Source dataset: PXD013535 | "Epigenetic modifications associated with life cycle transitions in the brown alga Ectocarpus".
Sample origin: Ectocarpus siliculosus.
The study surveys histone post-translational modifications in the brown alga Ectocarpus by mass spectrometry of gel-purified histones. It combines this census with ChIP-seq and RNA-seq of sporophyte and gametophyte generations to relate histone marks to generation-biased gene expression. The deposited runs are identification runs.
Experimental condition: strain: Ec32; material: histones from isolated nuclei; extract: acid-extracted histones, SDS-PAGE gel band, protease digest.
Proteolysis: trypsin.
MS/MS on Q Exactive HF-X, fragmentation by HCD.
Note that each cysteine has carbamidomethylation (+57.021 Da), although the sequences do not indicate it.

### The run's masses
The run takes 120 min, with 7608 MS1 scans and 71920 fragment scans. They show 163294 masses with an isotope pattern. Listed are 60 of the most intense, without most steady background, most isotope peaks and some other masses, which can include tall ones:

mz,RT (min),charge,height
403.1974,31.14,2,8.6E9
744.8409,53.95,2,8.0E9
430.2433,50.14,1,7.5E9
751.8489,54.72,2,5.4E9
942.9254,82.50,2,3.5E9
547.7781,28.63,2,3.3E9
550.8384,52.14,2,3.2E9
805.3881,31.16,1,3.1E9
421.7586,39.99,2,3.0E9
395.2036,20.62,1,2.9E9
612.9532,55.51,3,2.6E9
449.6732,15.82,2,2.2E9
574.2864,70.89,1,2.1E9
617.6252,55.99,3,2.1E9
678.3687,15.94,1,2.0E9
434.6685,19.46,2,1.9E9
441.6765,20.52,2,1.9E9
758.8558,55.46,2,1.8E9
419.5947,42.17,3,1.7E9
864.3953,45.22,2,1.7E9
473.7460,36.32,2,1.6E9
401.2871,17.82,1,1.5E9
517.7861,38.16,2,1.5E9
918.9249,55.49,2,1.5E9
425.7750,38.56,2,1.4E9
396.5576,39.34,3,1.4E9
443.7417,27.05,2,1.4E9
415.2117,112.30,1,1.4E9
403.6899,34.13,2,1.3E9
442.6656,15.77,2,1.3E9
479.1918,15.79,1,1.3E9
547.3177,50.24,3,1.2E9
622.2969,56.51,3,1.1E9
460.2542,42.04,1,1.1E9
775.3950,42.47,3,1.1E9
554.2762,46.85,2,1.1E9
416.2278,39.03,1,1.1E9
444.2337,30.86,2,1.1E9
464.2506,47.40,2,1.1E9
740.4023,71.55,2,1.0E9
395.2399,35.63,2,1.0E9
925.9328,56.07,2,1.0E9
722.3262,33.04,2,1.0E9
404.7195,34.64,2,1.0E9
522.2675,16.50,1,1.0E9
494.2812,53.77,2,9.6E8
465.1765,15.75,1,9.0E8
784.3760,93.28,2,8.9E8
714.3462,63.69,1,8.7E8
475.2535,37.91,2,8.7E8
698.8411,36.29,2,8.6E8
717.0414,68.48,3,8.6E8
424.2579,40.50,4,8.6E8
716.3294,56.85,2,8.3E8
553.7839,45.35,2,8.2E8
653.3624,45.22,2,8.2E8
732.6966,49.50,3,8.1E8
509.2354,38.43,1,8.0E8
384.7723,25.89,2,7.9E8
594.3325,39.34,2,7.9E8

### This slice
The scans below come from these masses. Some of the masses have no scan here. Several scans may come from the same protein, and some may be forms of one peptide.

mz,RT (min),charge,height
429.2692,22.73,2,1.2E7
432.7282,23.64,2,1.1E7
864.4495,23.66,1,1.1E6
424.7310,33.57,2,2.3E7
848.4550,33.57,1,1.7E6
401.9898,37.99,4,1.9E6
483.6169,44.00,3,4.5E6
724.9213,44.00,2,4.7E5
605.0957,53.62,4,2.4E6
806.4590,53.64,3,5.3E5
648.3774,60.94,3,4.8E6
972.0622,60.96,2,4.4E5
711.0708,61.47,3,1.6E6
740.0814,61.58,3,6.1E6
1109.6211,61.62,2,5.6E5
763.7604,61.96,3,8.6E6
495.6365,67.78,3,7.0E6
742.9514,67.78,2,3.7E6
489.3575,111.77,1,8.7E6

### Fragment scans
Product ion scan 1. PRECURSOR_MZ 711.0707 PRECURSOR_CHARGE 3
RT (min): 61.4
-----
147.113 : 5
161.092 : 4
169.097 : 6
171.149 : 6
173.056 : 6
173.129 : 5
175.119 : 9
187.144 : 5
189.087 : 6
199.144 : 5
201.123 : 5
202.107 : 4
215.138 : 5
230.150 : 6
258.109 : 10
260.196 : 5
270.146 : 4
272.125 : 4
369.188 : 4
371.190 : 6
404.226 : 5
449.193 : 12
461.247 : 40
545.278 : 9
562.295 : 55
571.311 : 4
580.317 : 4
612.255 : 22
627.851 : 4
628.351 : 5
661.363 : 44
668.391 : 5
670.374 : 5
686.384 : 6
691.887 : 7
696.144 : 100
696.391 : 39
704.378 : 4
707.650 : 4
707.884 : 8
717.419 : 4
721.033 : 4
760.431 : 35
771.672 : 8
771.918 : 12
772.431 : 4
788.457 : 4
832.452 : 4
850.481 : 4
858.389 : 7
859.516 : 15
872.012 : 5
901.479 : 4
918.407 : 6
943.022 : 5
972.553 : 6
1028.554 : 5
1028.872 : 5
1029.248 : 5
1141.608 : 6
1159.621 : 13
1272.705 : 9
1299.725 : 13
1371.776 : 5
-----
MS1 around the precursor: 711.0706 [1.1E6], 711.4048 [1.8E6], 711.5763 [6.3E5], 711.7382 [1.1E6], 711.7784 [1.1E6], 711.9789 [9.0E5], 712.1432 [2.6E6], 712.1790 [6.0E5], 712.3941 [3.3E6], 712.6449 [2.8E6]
Rank 1: TSSITLTKPETIVVVTGATGR
Confidence in the match: 99%
Next best: n/a
Identified fragments: a2 (161.09), internal-VV-CO (171.15), internal-SI-CO (173.13), y1 (175.12), internal-IT-CO (187.14), b2 (189.09), internal-VV (199.14), internal-SI (201.12), internal-IT (215.14), internal-TK (230.15), b3-H2O (258.11), b4-H2O (371.19), y4 (404.23), y5 (461.25), y6 (562.30), b11-H2O++ (571.31), b11++ (580.32), b12-H2O++ (627.85), b12-H2O++ M+1 (628.35), y7 (661.36), b13++ (686.38), b7 (704.38), y8 (760.43), y17++ (872.01), b11-H2O (1141.61), b11 (1159.62), b12 (1272.71), y13 (1299.73), b13 (1371.78)

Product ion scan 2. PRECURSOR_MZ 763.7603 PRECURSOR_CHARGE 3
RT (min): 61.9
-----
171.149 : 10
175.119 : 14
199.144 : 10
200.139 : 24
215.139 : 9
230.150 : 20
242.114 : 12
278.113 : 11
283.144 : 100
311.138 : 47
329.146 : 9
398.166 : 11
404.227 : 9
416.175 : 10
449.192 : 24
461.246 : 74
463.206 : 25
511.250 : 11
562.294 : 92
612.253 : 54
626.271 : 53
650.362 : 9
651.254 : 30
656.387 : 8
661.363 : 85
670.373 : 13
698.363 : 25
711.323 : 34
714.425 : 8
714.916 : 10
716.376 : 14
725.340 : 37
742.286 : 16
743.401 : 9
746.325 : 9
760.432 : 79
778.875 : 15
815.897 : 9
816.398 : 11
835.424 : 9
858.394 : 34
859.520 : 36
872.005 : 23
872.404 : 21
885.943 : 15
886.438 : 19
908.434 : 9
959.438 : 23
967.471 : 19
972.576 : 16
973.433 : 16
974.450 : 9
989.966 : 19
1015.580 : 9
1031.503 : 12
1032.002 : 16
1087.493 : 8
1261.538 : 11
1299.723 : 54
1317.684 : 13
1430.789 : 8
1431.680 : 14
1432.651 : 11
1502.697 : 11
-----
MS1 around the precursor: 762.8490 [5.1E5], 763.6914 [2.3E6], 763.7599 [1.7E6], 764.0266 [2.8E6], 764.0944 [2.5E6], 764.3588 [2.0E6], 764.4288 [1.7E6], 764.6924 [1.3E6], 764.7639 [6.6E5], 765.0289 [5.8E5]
Against scan 1, the neutral mass is about 158.07 Da heavier. The peaks in common include that scan's y1, y4, y5, y6, y7, y8, y13 and y17++. Moved by the same mass: that scan's b11 to 1317.68 (b13 here), b12 to 1430.79 (b14 here).
Rank 1: ASTSSITLTKPETIVVVTGATGR
Confidence in the match: 99%
Next best: n/a
Identified fragments: y1 (175.12), b3-H2O (242.11), b4-H2O (329.15), y4 (404.23), b5-H2O (416.18), y5 (461.25), y6 (562.29), y13++ (650.36), y7 (661.36), y14++ (714.43), b8-H2O (743.40), y8 (760.43), y17++ (872.01), y10 (972.58), y20++ (1015.58), y13 (1299.72), b13 (1317.68), b14 (1430.79)

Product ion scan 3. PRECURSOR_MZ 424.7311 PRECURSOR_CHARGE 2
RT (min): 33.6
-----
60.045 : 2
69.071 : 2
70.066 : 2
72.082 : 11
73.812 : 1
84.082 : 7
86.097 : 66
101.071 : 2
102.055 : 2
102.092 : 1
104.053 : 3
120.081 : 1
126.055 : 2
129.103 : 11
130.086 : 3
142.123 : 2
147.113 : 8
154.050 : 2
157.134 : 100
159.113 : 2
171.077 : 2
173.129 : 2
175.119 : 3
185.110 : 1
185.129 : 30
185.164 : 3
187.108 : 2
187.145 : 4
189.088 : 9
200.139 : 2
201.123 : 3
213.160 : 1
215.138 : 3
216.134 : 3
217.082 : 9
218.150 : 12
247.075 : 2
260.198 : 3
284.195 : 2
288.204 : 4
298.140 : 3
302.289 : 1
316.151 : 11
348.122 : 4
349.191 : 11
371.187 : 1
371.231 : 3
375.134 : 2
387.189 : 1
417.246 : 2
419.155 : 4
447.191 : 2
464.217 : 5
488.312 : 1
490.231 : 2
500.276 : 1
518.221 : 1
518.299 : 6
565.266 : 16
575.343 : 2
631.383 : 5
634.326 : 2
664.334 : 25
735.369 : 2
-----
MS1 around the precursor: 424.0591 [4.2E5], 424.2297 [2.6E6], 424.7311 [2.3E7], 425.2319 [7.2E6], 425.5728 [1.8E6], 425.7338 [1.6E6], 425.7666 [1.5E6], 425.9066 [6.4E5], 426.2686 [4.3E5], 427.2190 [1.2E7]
Rank 1: AIVTDMAK
Confidence in the match: 99%
Next best: n/a
Identified fragments: immonium V (72.08), immonium K-NH3 (84.08), immonium L/I (86.10), immonium M (104.05), y1-H2O (129.10), y1-NH3 (130.09), y1 (147.11), a2 (157.13), b2 (185.13), internal-IV-CO (185.16), internal-TD-CO (189.09), y2-H2O (200.14), y2-NH3 (201.12), internal-IV (213.16), internal-TD (217.08), y2 (218.15), internal-DM (247.08), b3 (284.20), internal-VTD-H2O (298.14), internal-VTD (316.15), internal-TDM (348.12), y3 (349.19), y4-NH3 (447.19), y4 (464.22), b5 (500.28), y5 (565.27), y6 (664.33)

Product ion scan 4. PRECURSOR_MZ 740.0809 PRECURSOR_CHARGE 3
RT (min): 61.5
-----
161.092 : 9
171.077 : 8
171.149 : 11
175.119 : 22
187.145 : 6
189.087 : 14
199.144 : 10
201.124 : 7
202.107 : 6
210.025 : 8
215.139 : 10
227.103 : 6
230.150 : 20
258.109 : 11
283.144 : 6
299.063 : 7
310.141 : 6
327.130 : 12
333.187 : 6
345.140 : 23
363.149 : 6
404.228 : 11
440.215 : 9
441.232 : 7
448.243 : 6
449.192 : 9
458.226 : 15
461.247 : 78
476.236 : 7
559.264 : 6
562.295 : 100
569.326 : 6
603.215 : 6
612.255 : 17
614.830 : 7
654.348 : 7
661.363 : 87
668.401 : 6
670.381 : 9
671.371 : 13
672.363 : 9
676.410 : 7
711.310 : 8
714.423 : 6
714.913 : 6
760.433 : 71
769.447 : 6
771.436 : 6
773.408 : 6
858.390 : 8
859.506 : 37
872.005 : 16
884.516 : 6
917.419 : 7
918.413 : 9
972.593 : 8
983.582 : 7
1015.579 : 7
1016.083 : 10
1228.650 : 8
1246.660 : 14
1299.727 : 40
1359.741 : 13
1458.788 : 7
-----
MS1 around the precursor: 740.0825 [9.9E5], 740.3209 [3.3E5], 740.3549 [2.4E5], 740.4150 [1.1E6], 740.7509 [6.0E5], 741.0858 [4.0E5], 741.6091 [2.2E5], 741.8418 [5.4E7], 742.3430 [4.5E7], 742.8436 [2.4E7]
Relative to scan 2, this peptide measures about 71.04 Da lighter. Recurring here: that scan's y5, y6, y7, y8, y10, y13, y17++ and y20++. Moved by the same mass: that scan's b13 to 1246.66 (b12 here), b14 to 1359.74 (b13 here).
Rank 1: STSSITLTKPETIVVVTGATGR
Confidence in the match: 99%
Next best: n/a
Identified fragments: a2 (161.09), b2-H2O (171.08), internal-VV-CO (171.15), y1 (175.12), internal-IT-CO (187.15), b2 (189.09), internal-VV (199.14), internal-SI (201.12), internal-IT (215.14), internal-PE (227.10), internal-TK (230.15), b3-H2O (258.11), y3 (333.19), b4-H2O (345.14), b4 (363.15), y4 (404.23), internal-PETI (441.23), a5 (448.24), b5-H2O (458.23), y5 (461.25), b5 (476.24), y6 (562.30), b12-H2O++ (614.83), y7 (661.36), b13-H2O++ (671.37), b7-H2O (672.36), y8 (760.43), b8-H2O (773.41), y9 (859.51), y17++ (872.01), y10 (972.59), y20++ (1015.58), y20++ M+1 (1016.08), b12-H2O (1228.65), b12 (1246.66), y13 (1299.73), b13 (1359.74)

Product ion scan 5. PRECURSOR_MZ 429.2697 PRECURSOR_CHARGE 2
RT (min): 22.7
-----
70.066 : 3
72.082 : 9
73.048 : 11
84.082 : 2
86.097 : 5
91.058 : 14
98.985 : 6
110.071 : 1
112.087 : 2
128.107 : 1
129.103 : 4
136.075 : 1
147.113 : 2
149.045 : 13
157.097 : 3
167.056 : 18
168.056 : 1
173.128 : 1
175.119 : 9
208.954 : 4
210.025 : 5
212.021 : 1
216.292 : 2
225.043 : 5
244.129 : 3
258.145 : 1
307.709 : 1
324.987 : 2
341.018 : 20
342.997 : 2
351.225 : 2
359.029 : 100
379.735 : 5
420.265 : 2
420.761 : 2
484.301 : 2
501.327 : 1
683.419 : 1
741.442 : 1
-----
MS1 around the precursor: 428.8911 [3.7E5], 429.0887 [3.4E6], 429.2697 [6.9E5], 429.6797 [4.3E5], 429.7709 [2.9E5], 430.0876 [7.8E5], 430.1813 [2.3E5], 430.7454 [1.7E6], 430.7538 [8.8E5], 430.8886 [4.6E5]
Rank 1: VGSLAVRR
Confidence in the match: 99%
Next best: n/a
Identified fragments: immonium V (72.08), immonium L/I (86.10), immonium R-NH3 (112.09), a2 (129.10), b2 (157.10), y1 (175.12), b3 (244.13), y5++ (307.71), y6++ (351.23), y7++ (379.74), precursor-H2O++ (420.27), precursor-NH3++ (420.76), y4-NH3 (484.30), y4 (501.33), b7 (683.42), y7-NH3 (741.44)

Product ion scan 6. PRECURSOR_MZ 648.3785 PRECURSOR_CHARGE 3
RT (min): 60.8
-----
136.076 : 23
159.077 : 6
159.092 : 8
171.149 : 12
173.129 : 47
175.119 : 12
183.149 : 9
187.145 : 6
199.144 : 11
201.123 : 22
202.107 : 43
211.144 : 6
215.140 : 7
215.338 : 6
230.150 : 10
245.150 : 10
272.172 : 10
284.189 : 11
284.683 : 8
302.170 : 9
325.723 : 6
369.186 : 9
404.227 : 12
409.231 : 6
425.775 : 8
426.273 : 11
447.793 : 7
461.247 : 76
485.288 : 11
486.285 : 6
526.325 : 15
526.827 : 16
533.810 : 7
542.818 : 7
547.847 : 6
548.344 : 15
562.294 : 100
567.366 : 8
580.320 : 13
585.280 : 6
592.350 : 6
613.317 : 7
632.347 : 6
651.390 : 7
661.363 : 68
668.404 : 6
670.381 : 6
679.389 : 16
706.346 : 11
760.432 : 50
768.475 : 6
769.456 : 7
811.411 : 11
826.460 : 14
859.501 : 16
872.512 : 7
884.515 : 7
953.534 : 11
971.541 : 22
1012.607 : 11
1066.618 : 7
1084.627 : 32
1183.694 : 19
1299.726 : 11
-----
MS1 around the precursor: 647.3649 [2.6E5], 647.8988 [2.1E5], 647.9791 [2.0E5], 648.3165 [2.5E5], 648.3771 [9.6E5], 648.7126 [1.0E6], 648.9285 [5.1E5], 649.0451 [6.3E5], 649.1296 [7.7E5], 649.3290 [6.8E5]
Relative to scan 1, this peptide measures about 188.08 Da lighter. Recurring here: that scan's y1, y4, y5, y6, y7, y8 and y13. Moved by the same mass, divided by the ion's charge: that scan's b11 to 971.54 (b9 here), b12 to 1084.63 (b10 here), b13 to 1183.69 (b11 here), b13++ to 592.35 (b11++ here).
Rank 1: SITLTKPETIVVVTGATGR
Confidence in the match: 99%
Next best: n/a
Identified fragments: internal-TG (159.08), internal-VV-CO (171.15), a2 (173.13), y1 (175.12), internal-IT-CO (187.15), internal-VV (199.14), b2 (201.12), internal-IT (215.14), internal-TK (230.15), b3 (302.17), y4 (404.23), y5 (461.25), b10-H2O++ (533.81), b10++ (542.82), y6 (562.29), b11++ (592.35), y7 (661.36), y8 (760.43), y9 (859.50), b9-H2O (953.53), b9 (971.54), b10-H2O (1066.62), b10 (1084.63), b11 (1183.69), y13 (1299.73)

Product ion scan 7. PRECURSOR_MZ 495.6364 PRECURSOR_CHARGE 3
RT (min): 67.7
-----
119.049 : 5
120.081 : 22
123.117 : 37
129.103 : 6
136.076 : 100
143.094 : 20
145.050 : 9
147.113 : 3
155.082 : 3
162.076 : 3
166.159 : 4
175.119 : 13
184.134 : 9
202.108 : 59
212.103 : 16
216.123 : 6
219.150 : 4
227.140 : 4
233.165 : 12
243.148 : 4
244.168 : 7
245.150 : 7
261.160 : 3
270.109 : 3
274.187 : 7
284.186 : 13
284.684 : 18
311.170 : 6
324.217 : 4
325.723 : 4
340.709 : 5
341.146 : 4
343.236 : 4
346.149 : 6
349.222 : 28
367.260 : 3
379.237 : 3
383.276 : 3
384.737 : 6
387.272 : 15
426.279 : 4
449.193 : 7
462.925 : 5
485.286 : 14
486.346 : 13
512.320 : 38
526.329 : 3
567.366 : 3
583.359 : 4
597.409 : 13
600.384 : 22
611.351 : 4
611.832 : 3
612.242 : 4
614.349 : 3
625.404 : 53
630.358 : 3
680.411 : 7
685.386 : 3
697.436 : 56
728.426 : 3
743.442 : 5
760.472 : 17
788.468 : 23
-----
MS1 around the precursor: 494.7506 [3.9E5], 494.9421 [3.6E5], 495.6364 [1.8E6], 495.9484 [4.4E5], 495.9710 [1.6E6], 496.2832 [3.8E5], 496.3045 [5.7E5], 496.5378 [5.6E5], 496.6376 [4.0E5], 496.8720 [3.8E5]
Rank 1: RLLELYPNVLVR
Confidence in the match: 99%
Next best: n/a
Identified fragments: immonium Y (136.08), y1 (175.12), internal-PN (212.10), y2 (274.19), internal-PNV (311.17), y6-NH3++ (340.71), y6++ (349.22), b3 (383.28), y3 (387.27), b4 (512.32), y5-NH3 (583.36), a5 (597.41), y5 (600.38), b5 (625.40), y6-NH3 (680.41), y6 (697.44), a6 (760.47), b6 (788.47)

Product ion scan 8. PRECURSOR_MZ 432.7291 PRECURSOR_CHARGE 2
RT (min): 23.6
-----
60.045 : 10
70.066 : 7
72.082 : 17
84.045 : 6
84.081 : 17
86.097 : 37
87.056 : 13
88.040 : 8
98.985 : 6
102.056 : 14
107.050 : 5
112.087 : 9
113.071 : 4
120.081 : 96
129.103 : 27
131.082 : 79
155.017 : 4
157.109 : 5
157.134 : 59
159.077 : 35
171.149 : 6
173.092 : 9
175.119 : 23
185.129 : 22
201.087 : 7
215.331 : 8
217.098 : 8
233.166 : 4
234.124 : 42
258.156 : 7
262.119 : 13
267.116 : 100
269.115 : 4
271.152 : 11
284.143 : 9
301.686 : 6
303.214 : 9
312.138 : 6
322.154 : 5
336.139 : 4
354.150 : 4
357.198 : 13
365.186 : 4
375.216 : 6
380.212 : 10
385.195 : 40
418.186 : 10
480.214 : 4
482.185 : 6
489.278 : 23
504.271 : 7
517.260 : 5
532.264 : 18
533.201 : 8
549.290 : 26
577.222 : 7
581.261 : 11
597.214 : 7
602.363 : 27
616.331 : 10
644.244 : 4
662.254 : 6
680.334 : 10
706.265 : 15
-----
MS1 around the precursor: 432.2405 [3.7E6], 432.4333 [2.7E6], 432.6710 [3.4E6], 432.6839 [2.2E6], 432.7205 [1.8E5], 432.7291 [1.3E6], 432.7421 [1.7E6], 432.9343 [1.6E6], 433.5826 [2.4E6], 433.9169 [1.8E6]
Relative to scan 3, the neutral mass is about 16.00 Da heavier. Recurring here: scan 3's b2. Shifted by that mass: that scan's y3 to 365.19, y4 to 480.21, y5 to 581.26, y6 to 680.33.
Rank 1: AIVTDM[Oxidation]AK
Confidence in the match: 98%
Next best: n/a
Identified fragments: immonium V (72.08), immonium K-NH3 (84.08), immonium L/I (86.10), immonium D (88.04), y1-H2O (129.10), a2 (157.13), b2 (185.13), y3 (365.19), y4 (480.21), y5-CH4SO (517.26), y5 (581.26), y6-CH4SO (616.33), y6 (680.33)

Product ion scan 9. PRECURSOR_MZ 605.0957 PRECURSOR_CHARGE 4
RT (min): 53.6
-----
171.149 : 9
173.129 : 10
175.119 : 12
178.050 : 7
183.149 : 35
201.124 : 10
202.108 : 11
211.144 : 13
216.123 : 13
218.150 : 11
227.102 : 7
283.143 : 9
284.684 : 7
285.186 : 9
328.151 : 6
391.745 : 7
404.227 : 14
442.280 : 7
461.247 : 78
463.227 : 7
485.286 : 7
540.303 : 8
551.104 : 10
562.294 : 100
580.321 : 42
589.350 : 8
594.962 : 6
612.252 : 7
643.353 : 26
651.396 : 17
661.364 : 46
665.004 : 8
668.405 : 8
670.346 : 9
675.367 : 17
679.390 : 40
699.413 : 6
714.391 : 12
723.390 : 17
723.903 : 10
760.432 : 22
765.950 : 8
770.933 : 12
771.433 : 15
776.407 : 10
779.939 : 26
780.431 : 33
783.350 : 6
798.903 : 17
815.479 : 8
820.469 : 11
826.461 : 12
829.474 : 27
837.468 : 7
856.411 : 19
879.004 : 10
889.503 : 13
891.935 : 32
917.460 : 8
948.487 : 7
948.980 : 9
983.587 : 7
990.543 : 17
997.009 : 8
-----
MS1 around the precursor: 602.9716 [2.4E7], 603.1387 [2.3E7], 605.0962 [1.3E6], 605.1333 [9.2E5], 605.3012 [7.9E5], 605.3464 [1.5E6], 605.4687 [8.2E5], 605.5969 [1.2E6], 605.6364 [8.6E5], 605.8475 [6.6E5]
Against scan 2, the neutral mass is about 128.09 Da heavier. The peaks in common include that scan's y1, y4, y5, y6, y7 and y8.
Rank 1: KASTSSITLTKPETIVVVTGATGR
Confidence in the match: 99%
Next best: n/a
Identified fragments: internal-SI-CO (173.13), y1 (175.12), internal-SI (201.12), internal-PE (227.10), internal-PET (328.15), y4 (404.23), y5 (461.25), internal-PETIV (540.30), y6 (562.29), y7-H2O (643.35), y7 (661.36), b7 (675.37), b14-H2O++ (714.39), b14++ (723.39), y8 (760.43), b15-H2O++ (770.93), b15-NH3++ (771.43), b8 (776.41), b15++ (779.94), b16-H2O++ (820.47), b16++ (829.47), b17++ (879.00), b9 (889.50), b10 (990.54)

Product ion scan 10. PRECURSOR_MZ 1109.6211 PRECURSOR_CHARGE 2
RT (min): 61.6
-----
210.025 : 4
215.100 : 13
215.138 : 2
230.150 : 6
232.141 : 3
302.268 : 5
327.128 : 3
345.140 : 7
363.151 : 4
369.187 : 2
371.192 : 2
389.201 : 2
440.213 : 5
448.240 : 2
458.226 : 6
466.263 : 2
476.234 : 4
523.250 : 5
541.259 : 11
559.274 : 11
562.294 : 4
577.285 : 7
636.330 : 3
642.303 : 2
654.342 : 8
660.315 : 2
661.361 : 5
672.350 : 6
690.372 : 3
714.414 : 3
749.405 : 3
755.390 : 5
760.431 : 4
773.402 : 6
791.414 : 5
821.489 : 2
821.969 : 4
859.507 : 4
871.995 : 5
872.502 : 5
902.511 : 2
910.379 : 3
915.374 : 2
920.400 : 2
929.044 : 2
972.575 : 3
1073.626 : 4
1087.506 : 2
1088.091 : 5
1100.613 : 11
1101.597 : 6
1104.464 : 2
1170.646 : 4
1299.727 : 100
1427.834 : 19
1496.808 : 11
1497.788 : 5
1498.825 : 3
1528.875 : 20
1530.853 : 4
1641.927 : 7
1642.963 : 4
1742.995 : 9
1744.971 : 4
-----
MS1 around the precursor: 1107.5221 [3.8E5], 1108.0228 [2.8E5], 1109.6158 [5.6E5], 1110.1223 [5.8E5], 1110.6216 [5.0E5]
Same neutral mass as scan 4, in a different charge state and at about the same time. Shared peaks include scan 4's b5, y6, y7, y8, y9, y10, y13 and y17++.
Rank 1: STSSITLTKPETIVVVTGATGR
Confidence in the match: 99%
Next best: n/a
Identified fragments: internal-IT (215.14), internal-TK (230.15), y2 (232.14), b4-H2O (345.14), b4 (363.15), internal-TSSI (389.20), a5 (448.24), b5-H2O (458.23), b5 (476.23), b6-H2O (559.27), y6 (562.29), b6 (577.29), y7 (661.36), b7-H2O (672.35), b7 (690.37), y14++ (714.41), y8 (760.43), b8-H2O (773.40), b8 (791.41), y16++ (821.49), y9 (859.51), y17++ (872.00), y17++ M+1 (872.50), y10 (972.58), y11 (1073.63), precursor-H2O++ (1100.61), y13 (1299.73), y14 (1427.83), y15 (1528.88), y16 (1641.93), y17 (1743.00)

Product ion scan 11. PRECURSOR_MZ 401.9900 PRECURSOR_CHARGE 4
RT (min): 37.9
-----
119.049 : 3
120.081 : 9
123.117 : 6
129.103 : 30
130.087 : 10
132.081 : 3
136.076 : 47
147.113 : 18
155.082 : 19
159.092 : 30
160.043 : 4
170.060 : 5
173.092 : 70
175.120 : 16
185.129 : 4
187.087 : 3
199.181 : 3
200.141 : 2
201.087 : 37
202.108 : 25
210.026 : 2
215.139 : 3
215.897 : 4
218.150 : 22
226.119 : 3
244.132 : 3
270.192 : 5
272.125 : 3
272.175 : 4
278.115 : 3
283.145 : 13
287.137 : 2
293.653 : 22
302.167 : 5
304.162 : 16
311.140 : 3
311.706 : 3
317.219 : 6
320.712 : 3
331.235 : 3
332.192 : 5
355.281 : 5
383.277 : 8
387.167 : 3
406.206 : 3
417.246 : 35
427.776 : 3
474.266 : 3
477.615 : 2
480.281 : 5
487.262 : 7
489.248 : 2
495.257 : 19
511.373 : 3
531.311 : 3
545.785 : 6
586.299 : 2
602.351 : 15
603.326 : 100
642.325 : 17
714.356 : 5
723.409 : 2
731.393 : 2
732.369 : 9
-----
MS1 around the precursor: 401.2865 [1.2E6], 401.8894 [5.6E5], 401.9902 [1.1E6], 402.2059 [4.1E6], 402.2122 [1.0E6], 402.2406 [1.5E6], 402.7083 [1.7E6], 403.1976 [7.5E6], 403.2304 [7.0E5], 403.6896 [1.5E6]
Rank 1: RLLKEEIDKYGIK
Confidence in the match: 99%
Next best: n/a
Identified fragments: y1-H2O (129.10), y1-NH3 (130.09), immonium Y (136.08), y1 (147.11), b2 (270.19), b5-H2O++ (311.71), y3 (317.22), b5++ (320.71), a3 (355.28), b3 (383.28), y8-H2O++ (474.27), y4 (480.28), b4 (511.37), y10-NH3++ (603.33), y6 (723.41)

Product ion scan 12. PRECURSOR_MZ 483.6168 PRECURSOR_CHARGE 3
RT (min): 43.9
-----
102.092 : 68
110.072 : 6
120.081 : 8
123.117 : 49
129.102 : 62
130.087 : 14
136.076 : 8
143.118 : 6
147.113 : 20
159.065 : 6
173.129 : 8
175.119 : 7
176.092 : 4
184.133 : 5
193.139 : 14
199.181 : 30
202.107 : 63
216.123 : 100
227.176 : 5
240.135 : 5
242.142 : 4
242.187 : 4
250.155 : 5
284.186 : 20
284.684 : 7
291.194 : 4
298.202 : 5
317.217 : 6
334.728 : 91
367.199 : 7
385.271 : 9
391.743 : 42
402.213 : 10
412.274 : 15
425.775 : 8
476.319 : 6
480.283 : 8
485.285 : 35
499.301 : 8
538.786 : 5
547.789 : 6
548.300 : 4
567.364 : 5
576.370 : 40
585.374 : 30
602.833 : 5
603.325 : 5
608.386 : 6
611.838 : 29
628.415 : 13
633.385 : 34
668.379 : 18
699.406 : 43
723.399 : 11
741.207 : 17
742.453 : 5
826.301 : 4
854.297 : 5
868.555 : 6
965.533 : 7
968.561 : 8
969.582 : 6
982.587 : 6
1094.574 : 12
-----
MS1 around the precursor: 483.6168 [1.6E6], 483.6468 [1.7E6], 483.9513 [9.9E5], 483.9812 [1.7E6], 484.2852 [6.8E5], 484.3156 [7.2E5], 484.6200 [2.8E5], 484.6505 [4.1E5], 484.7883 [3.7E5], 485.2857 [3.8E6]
Compared with scan 11, this peptide measures about 156.10 Da lighter. Recurring here: that scan's y1, y3, y4 and y6. Shifted by that mass: that scan's b3 to 227.18 (b2 here).
Rank 1: LLKEEIDKYGIK
Confidence in the match: 99%
Next best: n/a
Identified fragments: y1-H2O (129.10), y1-NH3 (130.09), immonium Y (136.08), y1 (147.11), a2 (199.18), b2 (227.18), y2-H2O (242.19), y3 (317.22), y4 (480.28), b8++ (485.29), y9-H2O++ (538.79), y9++ (547.79), y10-H2O++ (602.83), y10-NH3++ (603.33), y10++ (611.84), y11++ (668.38), y6 (723.40), y8 (965.53), y9 (1094.57)

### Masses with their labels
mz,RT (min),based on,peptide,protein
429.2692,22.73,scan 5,VGSLAVRR,NAD(P)-binding domain-containing protein (D7FIH3)
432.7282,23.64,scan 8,AIVTDM[Oxidation]AK,NAD(P)-binding domain-containing protein (D7FIH3)
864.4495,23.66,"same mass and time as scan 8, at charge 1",AIVTDM[Oxidation]AK,NAD(P)-binding domain-containing protein (D7FIH3)
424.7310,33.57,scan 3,AIVTDMAK,NAD(P)-binding domain-containing protein (D7FIH3)
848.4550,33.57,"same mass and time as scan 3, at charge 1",AIVTDMAK,NAD(P)-binding domain-containing protein (D7FIH3)
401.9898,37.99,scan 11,RLLKEEIDKYGIK,NAD(P)-binding domain-containing protein (D7FIH3)
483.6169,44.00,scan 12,LLKEEIDKYGIK,NAD(P)-binding domain-containing protein (D7FIH3)
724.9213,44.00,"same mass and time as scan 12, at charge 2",LLKEEIDKYGIK,NAD(P)-binding domain-containing protein (D7FIH3)
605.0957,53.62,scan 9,KASTSSITLTKPETIVVVTGATGR,NAD(P)-binding domain-containing protein (D7FIH3)
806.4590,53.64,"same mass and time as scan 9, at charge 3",KASTSSITLTKPETIVVVTGATGR,NAD(P)-binding domain-containing protein (D7FIH3)
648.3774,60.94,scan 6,SITLTKPETIVVVTGATGR,NAD(P)-binding domain-containing protein (D7FIH3)
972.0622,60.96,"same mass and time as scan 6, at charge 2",SITLTKPETIVVVTGATGR,NAD(P)-binding domain-containing protein (D7FIH3)
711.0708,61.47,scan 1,TSSITLTKPETIVVVTGATGR,NAD(P)-binding domain-containing protein (D7FIH3)
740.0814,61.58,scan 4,STSSITLTKPETIVVVTGATGR,NAD(P)-binding domain-containing protein (D7FIH3)
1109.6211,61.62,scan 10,STSSITLTKPETIVVVTGATGR,NAD(P)-binding domain-containing protein (D7FIH3)
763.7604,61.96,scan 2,ASTSSITLTKPETIVVVTGATGR,NAD(P)-binding domain-containing protein (D7FIH3)
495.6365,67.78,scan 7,RLLELYPNVLVR,NAD(P)-binding domain-containing protein (D7FIH3)
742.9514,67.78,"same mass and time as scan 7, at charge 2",RLLELYPNVLVR,NAD(P)-binding domain-containing protein (D7FIH3)
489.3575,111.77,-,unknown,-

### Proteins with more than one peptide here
- Scans 1, 2, 3, 4, 5, 6, 7, 8, 9, 10, 11 and 12: 10 peptides of NAD(P)-binding domain-containing protein (Esi_0120_0054, D7FIH3). These scans cover residues 569-619 and 622-634 of its 928 residues.